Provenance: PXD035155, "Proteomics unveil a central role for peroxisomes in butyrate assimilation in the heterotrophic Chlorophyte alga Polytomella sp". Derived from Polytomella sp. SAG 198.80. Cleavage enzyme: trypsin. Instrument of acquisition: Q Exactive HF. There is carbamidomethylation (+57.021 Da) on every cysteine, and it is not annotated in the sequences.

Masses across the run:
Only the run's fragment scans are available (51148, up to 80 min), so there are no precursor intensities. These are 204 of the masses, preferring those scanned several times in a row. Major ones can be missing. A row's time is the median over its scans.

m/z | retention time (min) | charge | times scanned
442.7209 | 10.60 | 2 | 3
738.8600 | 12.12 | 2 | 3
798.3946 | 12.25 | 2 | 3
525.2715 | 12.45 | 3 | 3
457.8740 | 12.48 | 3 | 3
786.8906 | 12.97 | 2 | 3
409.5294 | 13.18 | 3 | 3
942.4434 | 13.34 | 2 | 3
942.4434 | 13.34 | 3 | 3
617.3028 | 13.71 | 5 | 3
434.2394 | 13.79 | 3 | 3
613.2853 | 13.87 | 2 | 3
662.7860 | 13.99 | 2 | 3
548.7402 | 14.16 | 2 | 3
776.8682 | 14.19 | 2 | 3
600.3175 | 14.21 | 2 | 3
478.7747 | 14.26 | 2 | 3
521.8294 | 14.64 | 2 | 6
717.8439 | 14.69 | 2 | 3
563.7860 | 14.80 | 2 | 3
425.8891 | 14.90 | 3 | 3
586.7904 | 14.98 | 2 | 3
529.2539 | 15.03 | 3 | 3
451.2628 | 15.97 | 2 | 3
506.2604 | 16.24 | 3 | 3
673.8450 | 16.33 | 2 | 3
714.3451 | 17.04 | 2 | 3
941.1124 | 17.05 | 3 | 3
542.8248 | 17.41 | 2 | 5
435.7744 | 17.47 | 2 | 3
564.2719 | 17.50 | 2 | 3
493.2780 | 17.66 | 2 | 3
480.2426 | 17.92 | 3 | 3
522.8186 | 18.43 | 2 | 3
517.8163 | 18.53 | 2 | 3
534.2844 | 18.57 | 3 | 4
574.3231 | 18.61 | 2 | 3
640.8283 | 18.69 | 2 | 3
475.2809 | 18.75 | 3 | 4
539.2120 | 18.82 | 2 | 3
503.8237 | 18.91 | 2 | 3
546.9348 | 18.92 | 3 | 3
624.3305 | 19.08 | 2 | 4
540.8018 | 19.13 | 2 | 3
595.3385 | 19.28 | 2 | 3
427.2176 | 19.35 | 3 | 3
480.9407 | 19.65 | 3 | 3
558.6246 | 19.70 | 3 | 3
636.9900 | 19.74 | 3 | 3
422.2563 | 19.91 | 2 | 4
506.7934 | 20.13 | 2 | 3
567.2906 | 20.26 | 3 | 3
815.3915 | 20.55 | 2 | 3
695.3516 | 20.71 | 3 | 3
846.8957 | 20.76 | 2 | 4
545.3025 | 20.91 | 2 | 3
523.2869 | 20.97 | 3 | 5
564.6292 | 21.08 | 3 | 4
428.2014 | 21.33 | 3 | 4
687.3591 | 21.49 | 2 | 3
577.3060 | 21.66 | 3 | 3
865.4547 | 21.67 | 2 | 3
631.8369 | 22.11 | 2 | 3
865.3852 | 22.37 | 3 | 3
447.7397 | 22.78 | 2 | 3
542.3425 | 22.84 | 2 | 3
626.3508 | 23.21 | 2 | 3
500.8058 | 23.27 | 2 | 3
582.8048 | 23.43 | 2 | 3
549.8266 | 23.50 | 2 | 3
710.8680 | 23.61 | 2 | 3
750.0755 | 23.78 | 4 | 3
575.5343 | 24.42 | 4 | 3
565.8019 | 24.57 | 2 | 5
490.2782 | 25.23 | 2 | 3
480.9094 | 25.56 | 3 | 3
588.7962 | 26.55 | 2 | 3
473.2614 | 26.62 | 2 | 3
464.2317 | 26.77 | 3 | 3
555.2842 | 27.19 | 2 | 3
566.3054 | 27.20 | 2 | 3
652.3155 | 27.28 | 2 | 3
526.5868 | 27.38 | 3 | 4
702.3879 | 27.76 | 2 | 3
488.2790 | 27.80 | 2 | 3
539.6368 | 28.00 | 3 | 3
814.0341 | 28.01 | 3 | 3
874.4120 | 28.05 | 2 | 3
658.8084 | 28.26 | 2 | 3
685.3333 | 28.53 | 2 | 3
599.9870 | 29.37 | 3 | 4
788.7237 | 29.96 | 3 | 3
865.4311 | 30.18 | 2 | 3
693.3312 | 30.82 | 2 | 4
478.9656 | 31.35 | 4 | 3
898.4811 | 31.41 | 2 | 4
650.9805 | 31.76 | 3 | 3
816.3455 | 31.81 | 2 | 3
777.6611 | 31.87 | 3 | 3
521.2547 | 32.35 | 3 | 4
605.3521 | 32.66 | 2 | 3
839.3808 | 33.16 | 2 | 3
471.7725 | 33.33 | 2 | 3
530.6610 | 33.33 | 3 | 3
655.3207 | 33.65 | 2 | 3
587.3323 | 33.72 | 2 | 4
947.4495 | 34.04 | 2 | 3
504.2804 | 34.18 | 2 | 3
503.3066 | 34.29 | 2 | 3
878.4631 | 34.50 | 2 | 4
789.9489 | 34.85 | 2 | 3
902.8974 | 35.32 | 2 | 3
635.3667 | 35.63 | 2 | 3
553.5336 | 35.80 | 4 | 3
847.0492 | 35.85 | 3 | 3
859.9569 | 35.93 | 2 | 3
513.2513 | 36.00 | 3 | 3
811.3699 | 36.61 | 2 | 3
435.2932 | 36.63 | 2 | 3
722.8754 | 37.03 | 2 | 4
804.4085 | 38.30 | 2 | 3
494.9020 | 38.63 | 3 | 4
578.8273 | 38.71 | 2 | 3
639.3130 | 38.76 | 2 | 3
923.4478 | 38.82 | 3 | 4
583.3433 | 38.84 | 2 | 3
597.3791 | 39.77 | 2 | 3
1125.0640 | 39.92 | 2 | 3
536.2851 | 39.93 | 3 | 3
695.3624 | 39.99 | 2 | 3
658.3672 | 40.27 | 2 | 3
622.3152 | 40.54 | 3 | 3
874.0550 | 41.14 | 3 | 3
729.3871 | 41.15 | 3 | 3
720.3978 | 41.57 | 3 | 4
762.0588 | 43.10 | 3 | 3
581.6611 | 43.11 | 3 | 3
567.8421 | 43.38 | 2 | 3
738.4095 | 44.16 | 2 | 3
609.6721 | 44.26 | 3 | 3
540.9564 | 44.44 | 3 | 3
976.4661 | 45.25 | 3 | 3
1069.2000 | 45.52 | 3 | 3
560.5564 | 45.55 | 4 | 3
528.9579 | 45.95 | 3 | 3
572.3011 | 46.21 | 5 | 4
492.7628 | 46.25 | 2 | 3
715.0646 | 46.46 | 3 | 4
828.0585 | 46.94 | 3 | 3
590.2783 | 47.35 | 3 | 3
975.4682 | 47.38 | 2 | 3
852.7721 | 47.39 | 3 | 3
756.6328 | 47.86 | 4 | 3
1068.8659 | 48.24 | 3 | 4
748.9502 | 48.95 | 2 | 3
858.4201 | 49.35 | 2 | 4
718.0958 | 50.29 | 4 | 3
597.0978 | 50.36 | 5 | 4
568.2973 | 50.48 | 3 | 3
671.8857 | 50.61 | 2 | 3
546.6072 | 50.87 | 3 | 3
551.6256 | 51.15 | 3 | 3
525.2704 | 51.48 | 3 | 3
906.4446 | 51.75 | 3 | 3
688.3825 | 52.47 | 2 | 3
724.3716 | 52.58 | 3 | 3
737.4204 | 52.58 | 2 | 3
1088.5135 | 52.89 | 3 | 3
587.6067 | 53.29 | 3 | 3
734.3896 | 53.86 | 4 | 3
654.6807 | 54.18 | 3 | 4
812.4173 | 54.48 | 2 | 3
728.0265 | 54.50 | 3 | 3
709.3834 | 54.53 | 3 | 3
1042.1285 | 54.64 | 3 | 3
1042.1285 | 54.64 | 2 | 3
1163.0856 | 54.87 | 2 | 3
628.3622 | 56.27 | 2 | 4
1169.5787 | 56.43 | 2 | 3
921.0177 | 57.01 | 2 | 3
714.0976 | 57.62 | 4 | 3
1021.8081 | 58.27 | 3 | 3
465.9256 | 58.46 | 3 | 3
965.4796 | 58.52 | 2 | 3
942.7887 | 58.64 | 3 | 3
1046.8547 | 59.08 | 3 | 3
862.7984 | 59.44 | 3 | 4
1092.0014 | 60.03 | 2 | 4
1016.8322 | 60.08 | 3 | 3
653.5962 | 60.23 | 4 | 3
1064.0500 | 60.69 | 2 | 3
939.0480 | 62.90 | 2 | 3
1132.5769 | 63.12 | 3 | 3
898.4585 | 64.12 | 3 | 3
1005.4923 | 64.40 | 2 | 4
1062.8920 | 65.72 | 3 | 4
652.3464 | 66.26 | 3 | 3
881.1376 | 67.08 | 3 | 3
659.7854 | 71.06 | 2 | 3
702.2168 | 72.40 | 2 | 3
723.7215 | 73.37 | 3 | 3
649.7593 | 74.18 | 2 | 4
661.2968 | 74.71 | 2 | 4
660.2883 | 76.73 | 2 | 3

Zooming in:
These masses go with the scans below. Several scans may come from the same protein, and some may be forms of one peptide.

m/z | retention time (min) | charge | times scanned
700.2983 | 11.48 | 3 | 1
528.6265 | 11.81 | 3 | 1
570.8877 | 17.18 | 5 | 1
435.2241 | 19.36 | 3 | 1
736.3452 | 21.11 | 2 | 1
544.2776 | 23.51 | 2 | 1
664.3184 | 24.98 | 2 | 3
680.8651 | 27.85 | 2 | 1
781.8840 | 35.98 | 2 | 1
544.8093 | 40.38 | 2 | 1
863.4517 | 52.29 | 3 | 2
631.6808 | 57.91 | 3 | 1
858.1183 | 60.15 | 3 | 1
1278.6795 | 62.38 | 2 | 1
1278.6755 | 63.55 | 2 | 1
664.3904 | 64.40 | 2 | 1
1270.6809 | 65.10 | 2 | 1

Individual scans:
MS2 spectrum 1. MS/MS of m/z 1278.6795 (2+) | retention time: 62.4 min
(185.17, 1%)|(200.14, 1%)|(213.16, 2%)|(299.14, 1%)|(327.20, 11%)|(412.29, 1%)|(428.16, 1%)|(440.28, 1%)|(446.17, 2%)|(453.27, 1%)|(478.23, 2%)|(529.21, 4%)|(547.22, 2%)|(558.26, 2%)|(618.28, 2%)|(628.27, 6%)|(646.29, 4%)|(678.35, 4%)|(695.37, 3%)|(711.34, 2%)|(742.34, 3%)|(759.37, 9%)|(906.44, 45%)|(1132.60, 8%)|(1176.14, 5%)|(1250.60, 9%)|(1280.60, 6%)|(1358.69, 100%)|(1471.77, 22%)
Matches:
* VINIPNSM[+15.9949]TVLPELLPMSIEMAK (confidence 90%)
Peaks accounted for:
| m/z | ion |
|---|---|
| 185.17 | a_2 |
| 200.14 | y_2-H2O |
| 213.16 | b_2 |
| 299.14 | PNS internal |
| 327.20 | b_3 |
| 412.29 | a_4 |
| 440.28 | b_4 |
| 446.17 | PNSM[+15.9949] internal |
| 453.27 | LPEL internal |
| 478.23 | y_4 |
| 547.22 | PNSM[+15.9949]T internal |
| 558.26 | PMSIE internal |
| 646.29 | PNSM[+15.9949]TV internal |
| 678.35 | y_6 |
| 906.44 | y_8 |
| 1132.60 | y_10 |
| 1471.77 | y_13 |

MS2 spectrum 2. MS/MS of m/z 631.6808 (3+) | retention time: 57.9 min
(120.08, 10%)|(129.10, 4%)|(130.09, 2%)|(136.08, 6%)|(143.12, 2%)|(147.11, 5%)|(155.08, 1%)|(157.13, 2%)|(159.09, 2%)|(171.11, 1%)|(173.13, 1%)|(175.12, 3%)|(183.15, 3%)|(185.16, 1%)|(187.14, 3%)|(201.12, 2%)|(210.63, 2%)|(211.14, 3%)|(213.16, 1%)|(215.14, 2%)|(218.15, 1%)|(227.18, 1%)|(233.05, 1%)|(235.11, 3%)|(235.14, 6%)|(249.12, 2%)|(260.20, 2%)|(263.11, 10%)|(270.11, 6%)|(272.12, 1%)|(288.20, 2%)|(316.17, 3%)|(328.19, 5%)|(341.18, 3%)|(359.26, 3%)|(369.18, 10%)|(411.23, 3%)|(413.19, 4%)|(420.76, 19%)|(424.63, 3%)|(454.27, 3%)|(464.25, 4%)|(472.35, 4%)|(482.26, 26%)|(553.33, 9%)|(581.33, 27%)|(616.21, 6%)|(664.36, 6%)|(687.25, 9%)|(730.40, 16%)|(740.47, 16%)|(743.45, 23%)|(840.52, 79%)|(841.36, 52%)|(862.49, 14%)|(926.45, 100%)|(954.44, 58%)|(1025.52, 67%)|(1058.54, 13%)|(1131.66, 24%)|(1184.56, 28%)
Matches: unidentified

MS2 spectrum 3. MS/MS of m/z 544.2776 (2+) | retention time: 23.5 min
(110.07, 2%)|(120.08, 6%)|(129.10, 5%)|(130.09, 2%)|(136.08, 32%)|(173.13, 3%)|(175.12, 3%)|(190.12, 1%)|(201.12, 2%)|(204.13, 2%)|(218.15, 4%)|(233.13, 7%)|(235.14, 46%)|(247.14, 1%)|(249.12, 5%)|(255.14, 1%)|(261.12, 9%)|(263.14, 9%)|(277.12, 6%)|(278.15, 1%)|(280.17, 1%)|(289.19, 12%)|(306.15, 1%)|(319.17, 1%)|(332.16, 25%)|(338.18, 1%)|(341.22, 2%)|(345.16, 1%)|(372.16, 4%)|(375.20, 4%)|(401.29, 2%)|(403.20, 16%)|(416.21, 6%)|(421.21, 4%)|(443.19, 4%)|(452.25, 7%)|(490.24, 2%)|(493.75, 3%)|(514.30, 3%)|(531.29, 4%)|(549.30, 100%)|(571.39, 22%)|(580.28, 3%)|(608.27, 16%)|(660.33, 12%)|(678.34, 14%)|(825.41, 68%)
Matches:
* YVFEPYAAK (confidence 99%)
Peaks accounted for:
| m/z | ion |
|---|---|
| 120.08 | imm F |
| 129.10 | y_1-H2O |
| 130.09 | y_1-NH3 |
| 136.08 | imm Y |
| 201.12 | y_2-NH3 |
| 218.15 | y_2 |
| 233.13 | PY-CO internal |
| 235.14 | a_2 |
| 247.14 | VF internal |
| 249.12 | FE-CO internal |
| 261.12 | PY internal |
| 263.14 | b_2 |
| 277.12 | FE internal |
| 289.19 | y_3 |
| 332.16 | PYA internal |
| 403.20 | PYAA internal |
| 452.25 | y_4 |
| 549.30 | y_5 |
| 660.33 | y_6-H2O |
| 678.34 | y_6 |
| 825.41 | y_7 |

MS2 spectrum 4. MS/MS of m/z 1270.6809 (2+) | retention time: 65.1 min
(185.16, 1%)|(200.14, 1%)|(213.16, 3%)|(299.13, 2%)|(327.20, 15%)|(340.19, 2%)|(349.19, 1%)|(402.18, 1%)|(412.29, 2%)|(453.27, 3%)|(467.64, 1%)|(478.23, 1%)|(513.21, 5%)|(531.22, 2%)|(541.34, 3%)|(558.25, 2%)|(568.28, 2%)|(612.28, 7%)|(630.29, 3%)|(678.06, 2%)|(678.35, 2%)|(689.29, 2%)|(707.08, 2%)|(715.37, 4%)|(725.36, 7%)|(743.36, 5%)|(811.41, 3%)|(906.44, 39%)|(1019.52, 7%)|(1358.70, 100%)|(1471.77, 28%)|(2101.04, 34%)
Against scan 1, this peptide measures about 16.00 Da lighter. Shared peaks include scan 1's b_2, b_3, y_4, y_6, y_8 and y_13.
Matches:
* VINIPNSMTVLPELLPMSIEMAK (confidence 90%)
Peaks accounted for:
| m/z | ion |
|---|---|
| 185.16 | a_2 |
| 200.14 | y_2-H2O |
| 213.16 | b_2 |
| 299.13 | PNS internal |
| 327.20 | b_3 |
| 340.19 | LPE internal |
| 349.19 | y_3 |
| 453.27 | LPEL internal |
| 478.23 | y_4 |
| 531.22 | PNSMT internal |
| 558.25 | PMSIE internal |
| 630.29 | PNSMTV internal |
| 678.35 | y_6 |
| 689.29 | PMSIEM internal |
| 906.44 | y_8 |
| 1019.52 | y_9 |
| 1358.70 | y_12 |
| 1471.77 | y_13 |
| 2101.04 | y_19 |

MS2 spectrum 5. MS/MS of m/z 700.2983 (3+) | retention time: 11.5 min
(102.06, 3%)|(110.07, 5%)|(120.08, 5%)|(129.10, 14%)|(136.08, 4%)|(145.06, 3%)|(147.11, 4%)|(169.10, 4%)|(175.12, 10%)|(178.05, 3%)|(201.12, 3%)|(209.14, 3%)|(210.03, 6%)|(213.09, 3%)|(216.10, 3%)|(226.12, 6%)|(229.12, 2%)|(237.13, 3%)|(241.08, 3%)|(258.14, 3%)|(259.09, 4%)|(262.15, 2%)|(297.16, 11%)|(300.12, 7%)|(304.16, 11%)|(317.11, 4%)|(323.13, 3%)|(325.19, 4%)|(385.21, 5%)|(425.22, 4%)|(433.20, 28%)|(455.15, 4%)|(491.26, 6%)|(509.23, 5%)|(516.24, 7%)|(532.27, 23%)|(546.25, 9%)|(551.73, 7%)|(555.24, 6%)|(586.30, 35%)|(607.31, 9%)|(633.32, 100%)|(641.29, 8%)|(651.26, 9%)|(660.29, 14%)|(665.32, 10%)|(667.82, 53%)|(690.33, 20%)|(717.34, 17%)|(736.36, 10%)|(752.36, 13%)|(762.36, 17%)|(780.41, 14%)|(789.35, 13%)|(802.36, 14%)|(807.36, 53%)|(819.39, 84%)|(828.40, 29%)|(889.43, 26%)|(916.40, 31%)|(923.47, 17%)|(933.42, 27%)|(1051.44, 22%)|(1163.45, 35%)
Matches:
* SGGDKTGGFEDDNGETVEER (confidence 99%)
Peaks accounted for:
| m/z | ion |
|---|---|
| 102.06 | imm E |
| 120.08 | imm F |
| 145.06 | b_2 |
| 175.12 | y_1 |
| 201.12 | TV internal |
| 216.10 | TGG internal |
| 229.12 | VE internal |
| 241.08 | EE-H2O internal |
| 259.09 | EE internal |
| 304.16 | y_2 |
| 317.11 | b_4 |
| 433.20 | y_3 |
| 532.27 | y_4 |
| 546.25 | b_6 |
| 633.32 | y_5 |
| 660.29 | b_8 |
| 762.36 | y_6 |
| 789.35 | b_9-H2O |
| 802.36 | y_7-NH3 |
| 807.36 | b_9 |
| 819.39 | y_7 |
| 916.40 | y_8-NH3 |
| 933.42 | y_8 |
| 1051.44 | b_11 |

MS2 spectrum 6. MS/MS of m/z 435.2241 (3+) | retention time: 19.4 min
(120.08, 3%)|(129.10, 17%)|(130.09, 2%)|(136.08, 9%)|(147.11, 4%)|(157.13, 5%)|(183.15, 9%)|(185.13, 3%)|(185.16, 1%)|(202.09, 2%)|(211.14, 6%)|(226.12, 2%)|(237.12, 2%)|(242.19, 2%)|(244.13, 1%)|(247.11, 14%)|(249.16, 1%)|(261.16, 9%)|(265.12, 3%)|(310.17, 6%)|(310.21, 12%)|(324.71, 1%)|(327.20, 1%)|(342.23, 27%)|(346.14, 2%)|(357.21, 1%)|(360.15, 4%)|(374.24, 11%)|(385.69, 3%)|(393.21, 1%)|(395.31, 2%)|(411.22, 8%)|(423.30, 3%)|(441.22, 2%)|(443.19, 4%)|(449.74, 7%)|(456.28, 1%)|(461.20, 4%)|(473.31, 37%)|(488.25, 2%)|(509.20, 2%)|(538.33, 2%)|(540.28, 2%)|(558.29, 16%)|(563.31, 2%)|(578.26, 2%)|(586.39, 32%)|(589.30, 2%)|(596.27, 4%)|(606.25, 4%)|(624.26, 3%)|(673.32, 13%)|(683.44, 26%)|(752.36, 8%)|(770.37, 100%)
Matches:
* EYIKPDFTYK (confidence 99%)
Peaks accounted for:
| m/z | ion |
|---|---|
| 120.08 | imm F |
| 129.10 | y_1-H2O |
| 130.09 | y_1-NH3 |
| 136.08 | imm Y |
| 147.11 | y_1 |
| 242.19 | IK internal |
| 265.12 | a_2 |
| 310.17 | y_2 |
| 360.15 | PDF internal |
| 385.69 | y_6^2 |
| 393.21 | y_3-H2O |
| 411.22 | y_3 |
| 441.22 | y_7-NH3^2 |
| 449.74 | y_7^2 |
| 461.20 | PDFT internal |
| 488.25 | KPDF internal |
| 540.28 | y_4-H2O |
| 558.29 | y_4 |
| 624.26 | PDFTY internal |
| 673.32 | y_5 |
| 752.36 | y_6-H2O |
| 770.37 | y_6 |
Likely co-fragmented peptide: LAPIVINK (2+), giving b_2 185.13, y_2 261.16, y_3 374.24, y_4 473.31, y_5 586.39, y_6 683.44

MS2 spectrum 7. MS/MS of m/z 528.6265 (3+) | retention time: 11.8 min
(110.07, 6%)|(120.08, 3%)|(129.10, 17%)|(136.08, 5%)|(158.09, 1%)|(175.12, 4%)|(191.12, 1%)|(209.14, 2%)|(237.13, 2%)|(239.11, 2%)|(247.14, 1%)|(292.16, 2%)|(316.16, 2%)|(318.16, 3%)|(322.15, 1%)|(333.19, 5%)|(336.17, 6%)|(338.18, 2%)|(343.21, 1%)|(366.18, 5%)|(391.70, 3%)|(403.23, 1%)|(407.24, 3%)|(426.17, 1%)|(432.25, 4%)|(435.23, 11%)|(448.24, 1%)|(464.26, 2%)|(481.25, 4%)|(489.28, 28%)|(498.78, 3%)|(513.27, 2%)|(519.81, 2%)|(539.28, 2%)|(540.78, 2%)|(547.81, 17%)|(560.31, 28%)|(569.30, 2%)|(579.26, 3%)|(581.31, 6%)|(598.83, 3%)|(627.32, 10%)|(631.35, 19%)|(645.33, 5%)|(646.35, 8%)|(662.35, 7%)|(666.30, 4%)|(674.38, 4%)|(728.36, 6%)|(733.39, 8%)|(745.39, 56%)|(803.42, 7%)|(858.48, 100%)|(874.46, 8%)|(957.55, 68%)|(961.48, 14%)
Matches:
* YKPTHVLNAAGVTGR (confidence 98%)
Peaks accounted for:
| m/z | ion |
|---|---|
| 110.07 | imm H |
| 136.08 | imm Y |
| 158.09 | y_1-NH3 |
| 175.12 | y_1 |
| 209.14 | HV-CO internal |
| 237.13 | HV internal |
| 239.11 | TH internal |
| 292.16 | b_2 |
| 316.16 | y_3-NH3 |
| 318.16 | PTH-H2O internal |
| 333.19 | y_3 |
| 336.17 | PTH internal |
| 338.18 | THV internal |
| 432.25 | y_4 |
| 435.23 | PTHV internal |
| 464.26 | KPTH internal |
| 489.28 | y_5 |
| 547.81 | y_11^2 |
| 560.31 | y_6 |
| 627.32 | b_5 |
| 631.35 | y_7 |
| 728.36 | y_8-NH3 |
| 745.39 | y_8 |
| 858.48 | y_9 |
| 957.55 | y_10 |

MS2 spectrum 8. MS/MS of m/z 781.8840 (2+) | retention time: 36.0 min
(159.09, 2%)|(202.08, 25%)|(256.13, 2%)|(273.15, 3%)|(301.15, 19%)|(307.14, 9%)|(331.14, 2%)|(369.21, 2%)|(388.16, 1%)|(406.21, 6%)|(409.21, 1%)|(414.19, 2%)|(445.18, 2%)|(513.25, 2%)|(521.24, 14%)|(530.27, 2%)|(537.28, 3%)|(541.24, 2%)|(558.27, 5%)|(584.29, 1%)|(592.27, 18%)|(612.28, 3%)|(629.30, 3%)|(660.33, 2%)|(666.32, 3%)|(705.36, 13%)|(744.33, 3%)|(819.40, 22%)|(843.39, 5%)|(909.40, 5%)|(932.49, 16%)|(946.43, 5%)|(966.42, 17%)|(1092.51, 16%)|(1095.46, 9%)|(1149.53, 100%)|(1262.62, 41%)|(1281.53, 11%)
Matches:
* SNVIGCLNLADVCK (confidence 99%)
Peaks accounted for:
| m/z | ion |
|---|---|
| 202.08 | b_2 |
| 273.15 | a_3 |
| 301.15 | b_3 |
| 307.14 | y_2 |
| 331.14 | IGC internal |
| 388.16 | CLN internal |
| 406.21 | y_3 |
| 445.18 | GCLN internal |
| 521.24 | y_4 |
| 592.27 | y_5 |
| 705.36 | y_6 |
| 819.40 | y_7 |
| 932.49 | y_8 |
| 1092.51 | y_9 |
| 1149.53 | y_10 |
| 1262.62 | y_11 |
Likely co-fragmented peptide: AGLGDKPCFIWEGNEESFQR (3+), giving y_4 537.28, y_5 666.32, y_7 909.40, y_8 966.42, y_9 1095.46

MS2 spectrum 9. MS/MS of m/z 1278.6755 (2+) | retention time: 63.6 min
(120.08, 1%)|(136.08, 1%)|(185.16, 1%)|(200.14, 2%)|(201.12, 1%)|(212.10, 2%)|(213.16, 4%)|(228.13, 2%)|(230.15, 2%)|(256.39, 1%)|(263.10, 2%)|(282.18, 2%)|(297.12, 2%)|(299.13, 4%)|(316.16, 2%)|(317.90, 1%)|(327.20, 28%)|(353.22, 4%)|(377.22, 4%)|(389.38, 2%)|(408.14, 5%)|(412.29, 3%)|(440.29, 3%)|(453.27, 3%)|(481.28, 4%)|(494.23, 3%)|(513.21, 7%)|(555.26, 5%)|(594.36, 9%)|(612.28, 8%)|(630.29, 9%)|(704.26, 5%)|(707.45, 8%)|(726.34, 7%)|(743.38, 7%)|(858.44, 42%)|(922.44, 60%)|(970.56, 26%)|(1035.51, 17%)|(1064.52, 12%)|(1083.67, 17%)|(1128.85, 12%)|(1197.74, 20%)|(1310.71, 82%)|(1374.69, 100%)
Same precursor as scan 1. A modification may sit on another residue here, which would move the fragments between the two sites. The peaks in common include scan 1's b_2, b_3 and b_4.
Matches:
* VINIPNSMTVLPELLPMSIEM[+15.9949]AK (confidence 85%)
* VINIPNSMTVLPELLPM[+15.9949]SIEMAK (confidence 5%)
Localization is not certain.
Peaks accounted for (best match):
| m/z | ion |
|---|---|
| 185.16 | a_2 |
| 200.14 | y_2-H2O |
| 201.12 | y_2-NH3 |
| 212.10 | PN internal |
| 213.16 | b_2 |
| 228.13 | IN internal |
| 299.13 | PNS internal |
| 327.20 | b_3 |
| 440.29 | b_4 |
| 453.27 | LPEL internal |
| 494.23 | y_4 |
| 630.29 | PNSMTV internal |
| 922.44 | y_8 |
| 1035.51 | y_9 |
| 1310.71 | y_12-CH4SO |
| 1374.69 | y_12 |

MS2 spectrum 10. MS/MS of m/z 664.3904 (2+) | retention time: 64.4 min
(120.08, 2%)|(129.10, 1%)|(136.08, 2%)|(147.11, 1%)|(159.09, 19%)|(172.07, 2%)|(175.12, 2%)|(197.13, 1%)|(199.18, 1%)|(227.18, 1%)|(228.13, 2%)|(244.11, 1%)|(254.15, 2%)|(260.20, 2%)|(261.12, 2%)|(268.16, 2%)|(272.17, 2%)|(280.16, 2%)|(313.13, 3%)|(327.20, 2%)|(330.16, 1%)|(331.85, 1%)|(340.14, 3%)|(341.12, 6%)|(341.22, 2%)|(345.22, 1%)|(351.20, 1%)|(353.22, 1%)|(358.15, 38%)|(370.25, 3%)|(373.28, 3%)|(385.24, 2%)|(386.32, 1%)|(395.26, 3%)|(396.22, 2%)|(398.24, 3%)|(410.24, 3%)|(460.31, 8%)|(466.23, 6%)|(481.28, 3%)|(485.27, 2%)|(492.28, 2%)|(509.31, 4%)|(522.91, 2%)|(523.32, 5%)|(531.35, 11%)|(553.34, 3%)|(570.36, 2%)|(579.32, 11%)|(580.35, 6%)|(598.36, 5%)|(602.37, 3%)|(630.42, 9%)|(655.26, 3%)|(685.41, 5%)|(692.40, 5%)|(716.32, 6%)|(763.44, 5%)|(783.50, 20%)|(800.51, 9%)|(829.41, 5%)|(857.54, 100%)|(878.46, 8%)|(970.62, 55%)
Matches:
* NGWIGGLVASLLK (confidence 99%)
Peaks accounted for:
| m/z | ion |
|---|---|
| 129.10 | y_1-H2O |
| 147.11 | y_1 |
| 159.09 | imm W |
| 172.07 | b_2 |
| 199.18 | LL-CO internal |
| 227.18 | LL internal |
| 228.13 | IGG internal |
| 244.11 | GW internal |
| 260.20 | y_2 |
| 327.20 | GGLV internal |
| 330.16 | a_3 |
| 340.14 | b_3-H2O |
| 341.12 | b_3-NH3 |
| 341.22 | IGGL internal |
| 358.15 | b_3 |
| 373.28 | y_3 |
| 385.24 | ASLL internal |
| 460.31 | y_4 |
| 531.35 | y_5 |
| 598.36 | y_12-H2O^2 |
| 630.42 | y_6 |
| 783.50 | y_8-NH3 |
| 857.54 | y_9 |
| 970.62 | y_10 |

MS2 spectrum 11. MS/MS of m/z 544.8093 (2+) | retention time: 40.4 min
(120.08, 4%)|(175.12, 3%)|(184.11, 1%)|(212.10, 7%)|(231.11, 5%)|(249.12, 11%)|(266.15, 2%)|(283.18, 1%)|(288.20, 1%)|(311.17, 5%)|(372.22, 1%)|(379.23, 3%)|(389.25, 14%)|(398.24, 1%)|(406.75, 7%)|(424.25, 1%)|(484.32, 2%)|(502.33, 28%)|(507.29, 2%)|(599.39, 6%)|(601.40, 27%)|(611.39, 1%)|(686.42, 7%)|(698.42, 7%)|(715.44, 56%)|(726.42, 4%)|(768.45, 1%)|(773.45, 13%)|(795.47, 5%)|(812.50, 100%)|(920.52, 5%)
Matches:
* EFPNVLTLR (confidence 99%)
Peaks accounted for:
| m/z | ion |
|---|---|
| 120.08 | imm F |
| 175.12 | y_1 |
| 184.11 | PN-CO internal |
| 212.10 | PN internal |
| 249.12 | a_2 |
| 288.20 | y_2 |
| 311.17 | PNV internal |
| 372.22 | y_3-NH3 |
| 389.25 | y_3 |
| 398.24 | y_7-NH3^2 |
| 406.75 | y_7^2 |
| 424.25 | PNVL internal |
| 502.33 | y_4 |
| 601.40 | y_5 |
| 698.42 | y_6-NH3 |
| 715.44 | y_6 |
| 795.47 | y_7-NH3 |
| 812.50 | y_7 |

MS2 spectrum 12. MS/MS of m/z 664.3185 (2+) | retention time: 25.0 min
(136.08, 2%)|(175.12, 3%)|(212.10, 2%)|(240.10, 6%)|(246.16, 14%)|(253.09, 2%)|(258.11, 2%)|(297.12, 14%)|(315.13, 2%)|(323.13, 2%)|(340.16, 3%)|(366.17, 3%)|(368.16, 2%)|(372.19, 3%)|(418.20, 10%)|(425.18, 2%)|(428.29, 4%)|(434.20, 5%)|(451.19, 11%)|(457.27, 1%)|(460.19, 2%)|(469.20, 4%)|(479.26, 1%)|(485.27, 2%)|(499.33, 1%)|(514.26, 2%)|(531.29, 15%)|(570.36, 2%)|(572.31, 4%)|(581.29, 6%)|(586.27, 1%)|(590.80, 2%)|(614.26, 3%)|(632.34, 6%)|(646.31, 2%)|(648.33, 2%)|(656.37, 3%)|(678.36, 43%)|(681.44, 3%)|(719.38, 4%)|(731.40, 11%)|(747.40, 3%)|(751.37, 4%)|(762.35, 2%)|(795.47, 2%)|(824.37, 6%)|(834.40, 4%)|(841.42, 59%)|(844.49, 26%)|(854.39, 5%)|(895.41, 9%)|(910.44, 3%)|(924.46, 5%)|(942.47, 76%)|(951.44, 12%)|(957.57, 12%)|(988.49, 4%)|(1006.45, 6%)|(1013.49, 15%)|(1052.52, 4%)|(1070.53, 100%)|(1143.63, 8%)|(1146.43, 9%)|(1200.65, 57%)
Matches:
* EQGATYFLGDAR (confidence 99%)
Peaks accounted for:
| m/z | ion |
|---|---|
| 136.08 | imm Y |
| 175.12 | y_1 |
| 240.10 | b_2-H2O |
| 246.16 | y_2 |
| 258.11 | b_2 |
| 297.12 | b_3-H2O |
| 315.13 | b_3 |
| 368.16 | b_4-H2O |
| 418.20 | y_4 |
| 469.20 | b_5-H2O |
| 514.26 | y_5-NH3 |
| 531.29 | y_5 |
| 678.36 | y_6 |
| 841.42 | y_7 |
| 924.46 | y_8-H2O |
| 942.47 | y_8 |
| 1052.52 | y_10-H2O |
| 1070.53 | y_10 |

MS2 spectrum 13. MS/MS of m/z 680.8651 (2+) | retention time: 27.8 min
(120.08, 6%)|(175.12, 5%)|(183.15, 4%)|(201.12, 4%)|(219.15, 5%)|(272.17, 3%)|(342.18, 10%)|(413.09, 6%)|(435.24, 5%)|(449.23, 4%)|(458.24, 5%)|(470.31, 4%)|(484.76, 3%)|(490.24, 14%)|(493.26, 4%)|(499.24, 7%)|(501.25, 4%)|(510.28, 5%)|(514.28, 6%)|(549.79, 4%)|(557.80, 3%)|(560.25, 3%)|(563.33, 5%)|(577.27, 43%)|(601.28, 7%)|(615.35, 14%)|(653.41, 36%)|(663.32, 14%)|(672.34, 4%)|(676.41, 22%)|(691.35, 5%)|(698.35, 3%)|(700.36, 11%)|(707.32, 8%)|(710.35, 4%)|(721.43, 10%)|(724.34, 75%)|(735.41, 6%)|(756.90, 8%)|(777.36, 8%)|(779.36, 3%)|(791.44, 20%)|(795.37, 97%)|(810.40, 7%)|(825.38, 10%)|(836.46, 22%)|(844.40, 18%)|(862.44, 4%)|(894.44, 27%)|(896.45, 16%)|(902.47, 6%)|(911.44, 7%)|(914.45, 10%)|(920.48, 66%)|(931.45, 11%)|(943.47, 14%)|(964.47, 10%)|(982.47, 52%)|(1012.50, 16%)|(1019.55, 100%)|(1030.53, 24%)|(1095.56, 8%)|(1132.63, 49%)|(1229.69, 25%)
Matches:
* MPIVEDLKYPR (confidence 99%)
Peaks accounted for:
| m/z | ion |
|---|---|
| 175.12 | y_1 |
| 272.17 | y_2 |
| 342.18 | b_3 |
| 435.24 | y_3 |
| 510.28 | y_8^2 |
| 563.33 | y_4 |
| 615.35 | y_10^2 |
| 676.41 | y_5 |
| 791.44 | y_6 |
| 902.47 | y_7-H2O |
| 920.48 | y_7 |
| 1019.55 | y_8 |
| 1132.63 | y_9 |
| 1229.69 | y_10 |

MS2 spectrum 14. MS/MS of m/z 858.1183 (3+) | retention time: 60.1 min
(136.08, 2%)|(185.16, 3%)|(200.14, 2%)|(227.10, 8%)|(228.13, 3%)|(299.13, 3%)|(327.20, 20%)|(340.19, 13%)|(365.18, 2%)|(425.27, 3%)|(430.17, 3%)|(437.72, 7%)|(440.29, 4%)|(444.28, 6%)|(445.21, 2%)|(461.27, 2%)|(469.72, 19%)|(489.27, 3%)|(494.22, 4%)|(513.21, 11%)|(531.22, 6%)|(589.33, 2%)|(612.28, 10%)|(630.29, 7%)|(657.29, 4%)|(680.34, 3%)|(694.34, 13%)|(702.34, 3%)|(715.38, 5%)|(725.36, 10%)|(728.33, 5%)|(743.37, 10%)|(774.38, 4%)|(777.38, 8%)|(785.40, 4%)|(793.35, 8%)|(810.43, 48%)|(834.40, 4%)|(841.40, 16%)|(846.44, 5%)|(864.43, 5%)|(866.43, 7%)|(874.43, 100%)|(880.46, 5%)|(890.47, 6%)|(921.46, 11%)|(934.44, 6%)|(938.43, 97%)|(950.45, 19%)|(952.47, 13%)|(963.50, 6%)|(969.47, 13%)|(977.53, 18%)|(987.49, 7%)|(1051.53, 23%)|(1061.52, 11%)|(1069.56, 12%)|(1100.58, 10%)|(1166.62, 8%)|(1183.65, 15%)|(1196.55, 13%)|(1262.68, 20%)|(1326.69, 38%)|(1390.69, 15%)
Compared with scan 1, this peptide measures about 15.99 Da heavier. Recurring here: that scan's b_3 and b_4. Shifted by that mass: scan 1's y_4 to 494.22, y_6 to 694.34.
Matches:
* VINIPNSMTVLPELLPM[+15.9949]SIEM[+15.9949]AK (confidence 90%)
Peaks accounted for:
| m/z | ion |
|---|---|
| 185.16 | a_2 |
| 200.14 | y_2-H2O |
| 299.13 | PNS internal |
| 327.20 | b_3 |
| 340.19 | LPE internal |
| 365.18 | y_3 |
| 430.17 | PNSM internal |
| 437.72 | y_8-CH4SO^2 |
| 440.29 | b_4 |
| 445.21 | LPM[+15.9949]S internal |
| 469.72 | y_8^2 |
| 494.22 | y_4 |
| 531.22 | PNSMT internal |
| 630.29 | PNSMTV internal |
| 694.34 | y_6 |
| 777.38 | y_7-CH4SO |
| 874.43 | y_8-CH4SO |
| 938.43 | y_8 |
| 952.47 | y_17-H2O^2 |
| 1051.53 | y_9 |
| 1069.56 | b_10 |
| 1262.68 | b_12-NH3 |
| 1326.69 | y_12-CH4SO |
| 1390.69 | y_12 |

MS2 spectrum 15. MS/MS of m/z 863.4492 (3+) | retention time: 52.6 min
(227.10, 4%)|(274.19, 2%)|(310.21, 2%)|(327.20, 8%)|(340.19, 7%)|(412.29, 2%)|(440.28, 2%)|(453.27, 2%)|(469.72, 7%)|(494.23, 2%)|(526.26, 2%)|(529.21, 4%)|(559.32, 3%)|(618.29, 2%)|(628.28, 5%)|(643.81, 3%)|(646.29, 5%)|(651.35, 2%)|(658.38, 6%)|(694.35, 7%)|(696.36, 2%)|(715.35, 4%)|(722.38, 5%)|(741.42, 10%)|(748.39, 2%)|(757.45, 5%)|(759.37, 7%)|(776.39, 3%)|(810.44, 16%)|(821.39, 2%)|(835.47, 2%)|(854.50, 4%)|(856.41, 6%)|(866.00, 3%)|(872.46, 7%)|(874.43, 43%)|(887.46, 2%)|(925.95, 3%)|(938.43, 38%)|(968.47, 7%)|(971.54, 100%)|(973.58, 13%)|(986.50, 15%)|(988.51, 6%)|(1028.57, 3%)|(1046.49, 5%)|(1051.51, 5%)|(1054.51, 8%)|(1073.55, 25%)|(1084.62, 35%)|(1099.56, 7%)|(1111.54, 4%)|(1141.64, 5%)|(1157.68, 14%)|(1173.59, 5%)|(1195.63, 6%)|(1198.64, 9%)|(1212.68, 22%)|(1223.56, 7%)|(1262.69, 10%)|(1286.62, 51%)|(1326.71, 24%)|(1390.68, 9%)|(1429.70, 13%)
Matches: unknown

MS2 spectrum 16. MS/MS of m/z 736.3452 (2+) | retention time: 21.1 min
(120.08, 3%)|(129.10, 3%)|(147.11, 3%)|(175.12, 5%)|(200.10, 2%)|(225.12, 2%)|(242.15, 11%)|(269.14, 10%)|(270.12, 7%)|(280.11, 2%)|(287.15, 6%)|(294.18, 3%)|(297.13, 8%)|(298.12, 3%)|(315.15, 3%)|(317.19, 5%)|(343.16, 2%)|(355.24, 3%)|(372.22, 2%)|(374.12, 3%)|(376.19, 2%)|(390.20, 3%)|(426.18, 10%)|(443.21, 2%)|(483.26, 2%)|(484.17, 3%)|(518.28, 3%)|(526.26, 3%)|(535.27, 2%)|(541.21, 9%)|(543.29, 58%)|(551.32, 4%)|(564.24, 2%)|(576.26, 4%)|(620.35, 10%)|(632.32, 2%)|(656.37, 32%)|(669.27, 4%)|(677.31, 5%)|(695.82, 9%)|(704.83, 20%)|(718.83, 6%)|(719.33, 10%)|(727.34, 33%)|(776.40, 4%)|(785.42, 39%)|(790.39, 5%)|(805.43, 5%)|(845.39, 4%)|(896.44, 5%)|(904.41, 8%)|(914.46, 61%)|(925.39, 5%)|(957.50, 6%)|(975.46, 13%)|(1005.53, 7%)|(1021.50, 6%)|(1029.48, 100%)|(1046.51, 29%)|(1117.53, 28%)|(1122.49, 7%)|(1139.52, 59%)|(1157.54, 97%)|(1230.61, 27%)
Matches:
* QWQDEELPEAAR (confidence 99%)
Peaks accounted for:
| m/z | ion |
|---|---|
| 175.12 | y_1 |
| 287.15 | a_2 |
| 297.13 | b_2-H2O |
| 298.12 | b_2-NH3 |
| 315.15 | b_2 |
| 317.19 | y_3 |
| 374.12 | DEE internal |
| 426.18 | b_3-NH3 |
| 443.21 | b_3 |
| 526.26 | y_5-NH3 |
| 541.21 | b_4-NH3 |
| 543.29 | y_5 |
| 656.37 | y_6 |
| 669.27 | b_5-H2O |
| 727.34 | precursor-H2O^2 |
| 785.42 | y_7 |
| 896.44 | y_8-H2O |
| 914.46 | y_8 |
| 1029.48 | y_9 |
| 1157.54 | y_10 |

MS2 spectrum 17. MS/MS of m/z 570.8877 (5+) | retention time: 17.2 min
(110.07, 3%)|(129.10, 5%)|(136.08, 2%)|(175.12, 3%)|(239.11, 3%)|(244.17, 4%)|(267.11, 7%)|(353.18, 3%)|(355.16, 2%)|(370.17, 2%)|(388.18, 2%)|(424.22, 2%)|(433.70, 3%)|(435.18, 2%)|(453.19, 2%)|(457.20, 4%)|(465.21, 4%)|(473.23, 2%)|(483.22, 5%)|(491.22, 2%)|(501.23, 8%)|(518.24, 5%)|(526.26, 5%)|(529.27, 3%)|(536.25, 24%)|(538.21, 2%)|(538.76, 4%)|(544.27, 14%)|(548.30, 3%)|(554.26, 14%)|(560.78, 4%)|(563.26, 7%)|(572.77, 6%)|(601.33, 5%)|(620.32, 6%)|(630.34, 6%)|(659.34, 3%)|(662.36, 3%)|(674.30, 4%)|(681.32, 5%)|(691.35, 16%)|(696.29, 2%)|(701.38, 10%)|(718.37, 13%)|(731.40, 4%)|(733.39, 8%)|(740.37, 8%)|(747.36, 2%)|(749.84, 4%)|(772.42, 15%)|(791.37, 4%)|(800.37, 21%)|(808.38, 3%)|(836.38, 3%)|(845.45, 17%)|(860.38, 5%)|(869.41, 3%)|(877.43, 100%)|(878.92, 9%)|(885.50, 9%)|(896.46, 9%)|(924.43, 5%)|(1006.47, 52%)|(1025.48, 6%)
Matches:
* YKPTHVLNAAGVTGRPNVDWCETHK (confidence 90%)
Peaks accounted for:
| m/z | ion |
|---|---|
| 110.07 | imm H |
| 129.10 | y_1-H2O |
| 136.08 | imm Y |
| 473.23 | b_4-NH3 |
| 548.30 | b_10^2 |
| 674.30 | y_5 |
| 749.84 | y_12^2 |
| 791.37 | y_13-H2O^2 |
| 800.37 | y_13^2 |
| 860.38 | y_6 |
| 869.41 | y_15-H2O^2 |
| 896.46 | y_24^3 |
| 1006.47 | y_18^2 |

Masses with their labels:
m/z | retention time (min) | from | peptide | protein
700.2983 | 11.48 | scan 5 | SGGDKTGGFEDDNGETVEER | Uncharacterized protein (A0A7S0VT25)
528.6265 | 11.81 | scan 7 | YKPTHVLNAAGVTGR | RmlD-like substrate binding domain-containing protein (A0A7S0YFU6)
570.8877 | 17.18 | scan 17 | YKPTHVLNAAGVTGRPNVDWCETHK | RmlD-like substrate binding domain-containing protein (A0A7S0YFU6)
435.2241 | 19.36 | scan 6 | EYIKPDFTYK | RmlD-like substrate binding domain-containing protein (A0A7S0YFU6)
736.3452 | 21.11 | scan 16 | QWQDEELPEAAR | Uncharacterized protein (A0A7S0UTY0)
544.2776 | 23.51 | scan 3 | YVFEPYAAK | RmlD-like substrate binding domain-containing protein (A0A7S0YFU6)
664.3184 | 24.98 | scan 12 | EQGATYFLGDAR | RmlD-like substrate binding domain-containing protein (A0A7S0YFU6)
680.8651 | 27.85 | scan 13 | MPIVEDLKYPR | RmlD-like substrate binding domain-containing protein (A0A7S0YFU6)
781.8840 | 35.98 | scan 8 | SNVIGCLNLADVCK | RmlD-like substrate binding domain-containing protein (A0A7S0YFU6)
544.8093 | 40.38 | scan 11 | EFPNVLTLR | RmlD-like substrate binding domain-containing protein (A0A7S0YFU6)
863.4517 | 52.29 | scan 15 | no label | -
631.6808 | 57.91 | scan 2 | no label | -
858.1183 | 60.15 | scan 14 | VINIPNSMTVLPELLPM[+15.9949]SIEM[+15.9949]AK | RmlD-like substrate binding domain-containing protein (A0A7S0YFU6)
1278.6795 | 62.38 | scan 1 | VINIPNSM[+15.9949]TVLPELLPMSIEMAK | RmlD-like substrate binding domain-containing protein (A0A7S0YFU6)
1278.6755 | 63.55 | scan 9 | VINIPNSMTVLPELLPMSIEM[+15.9949]AK (site uncertain) | RmlD-like substrate binding domain-containing protein (A0A7S0YFU6)
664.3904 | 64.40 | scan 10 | NGWIGGLVASLLK | RmlD-like substrate binding domain-containing protein (A0A7S0YFU6)
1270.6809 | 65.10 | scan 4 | VINIPNSMTVLPELLPMSIEMAK | RmlD-like substrate binding domain-containing protein (A0A7S0YFU6)

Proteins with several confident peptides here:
- Scans 1, 3, 4, 6, 7, 8, 9, 10, 11, 12, 13, 14 and 17: 10 peptides of RmlD-like substrate binding domain-containing protein (PPAR00522_LOCUS10480, A0A7S0YFU6, Polytomella parva). These scans cover residues 13-37, 51-75, 81-94, 149-157, 160-170, 182-204, 230-239 and 281-289 of its 297 residues.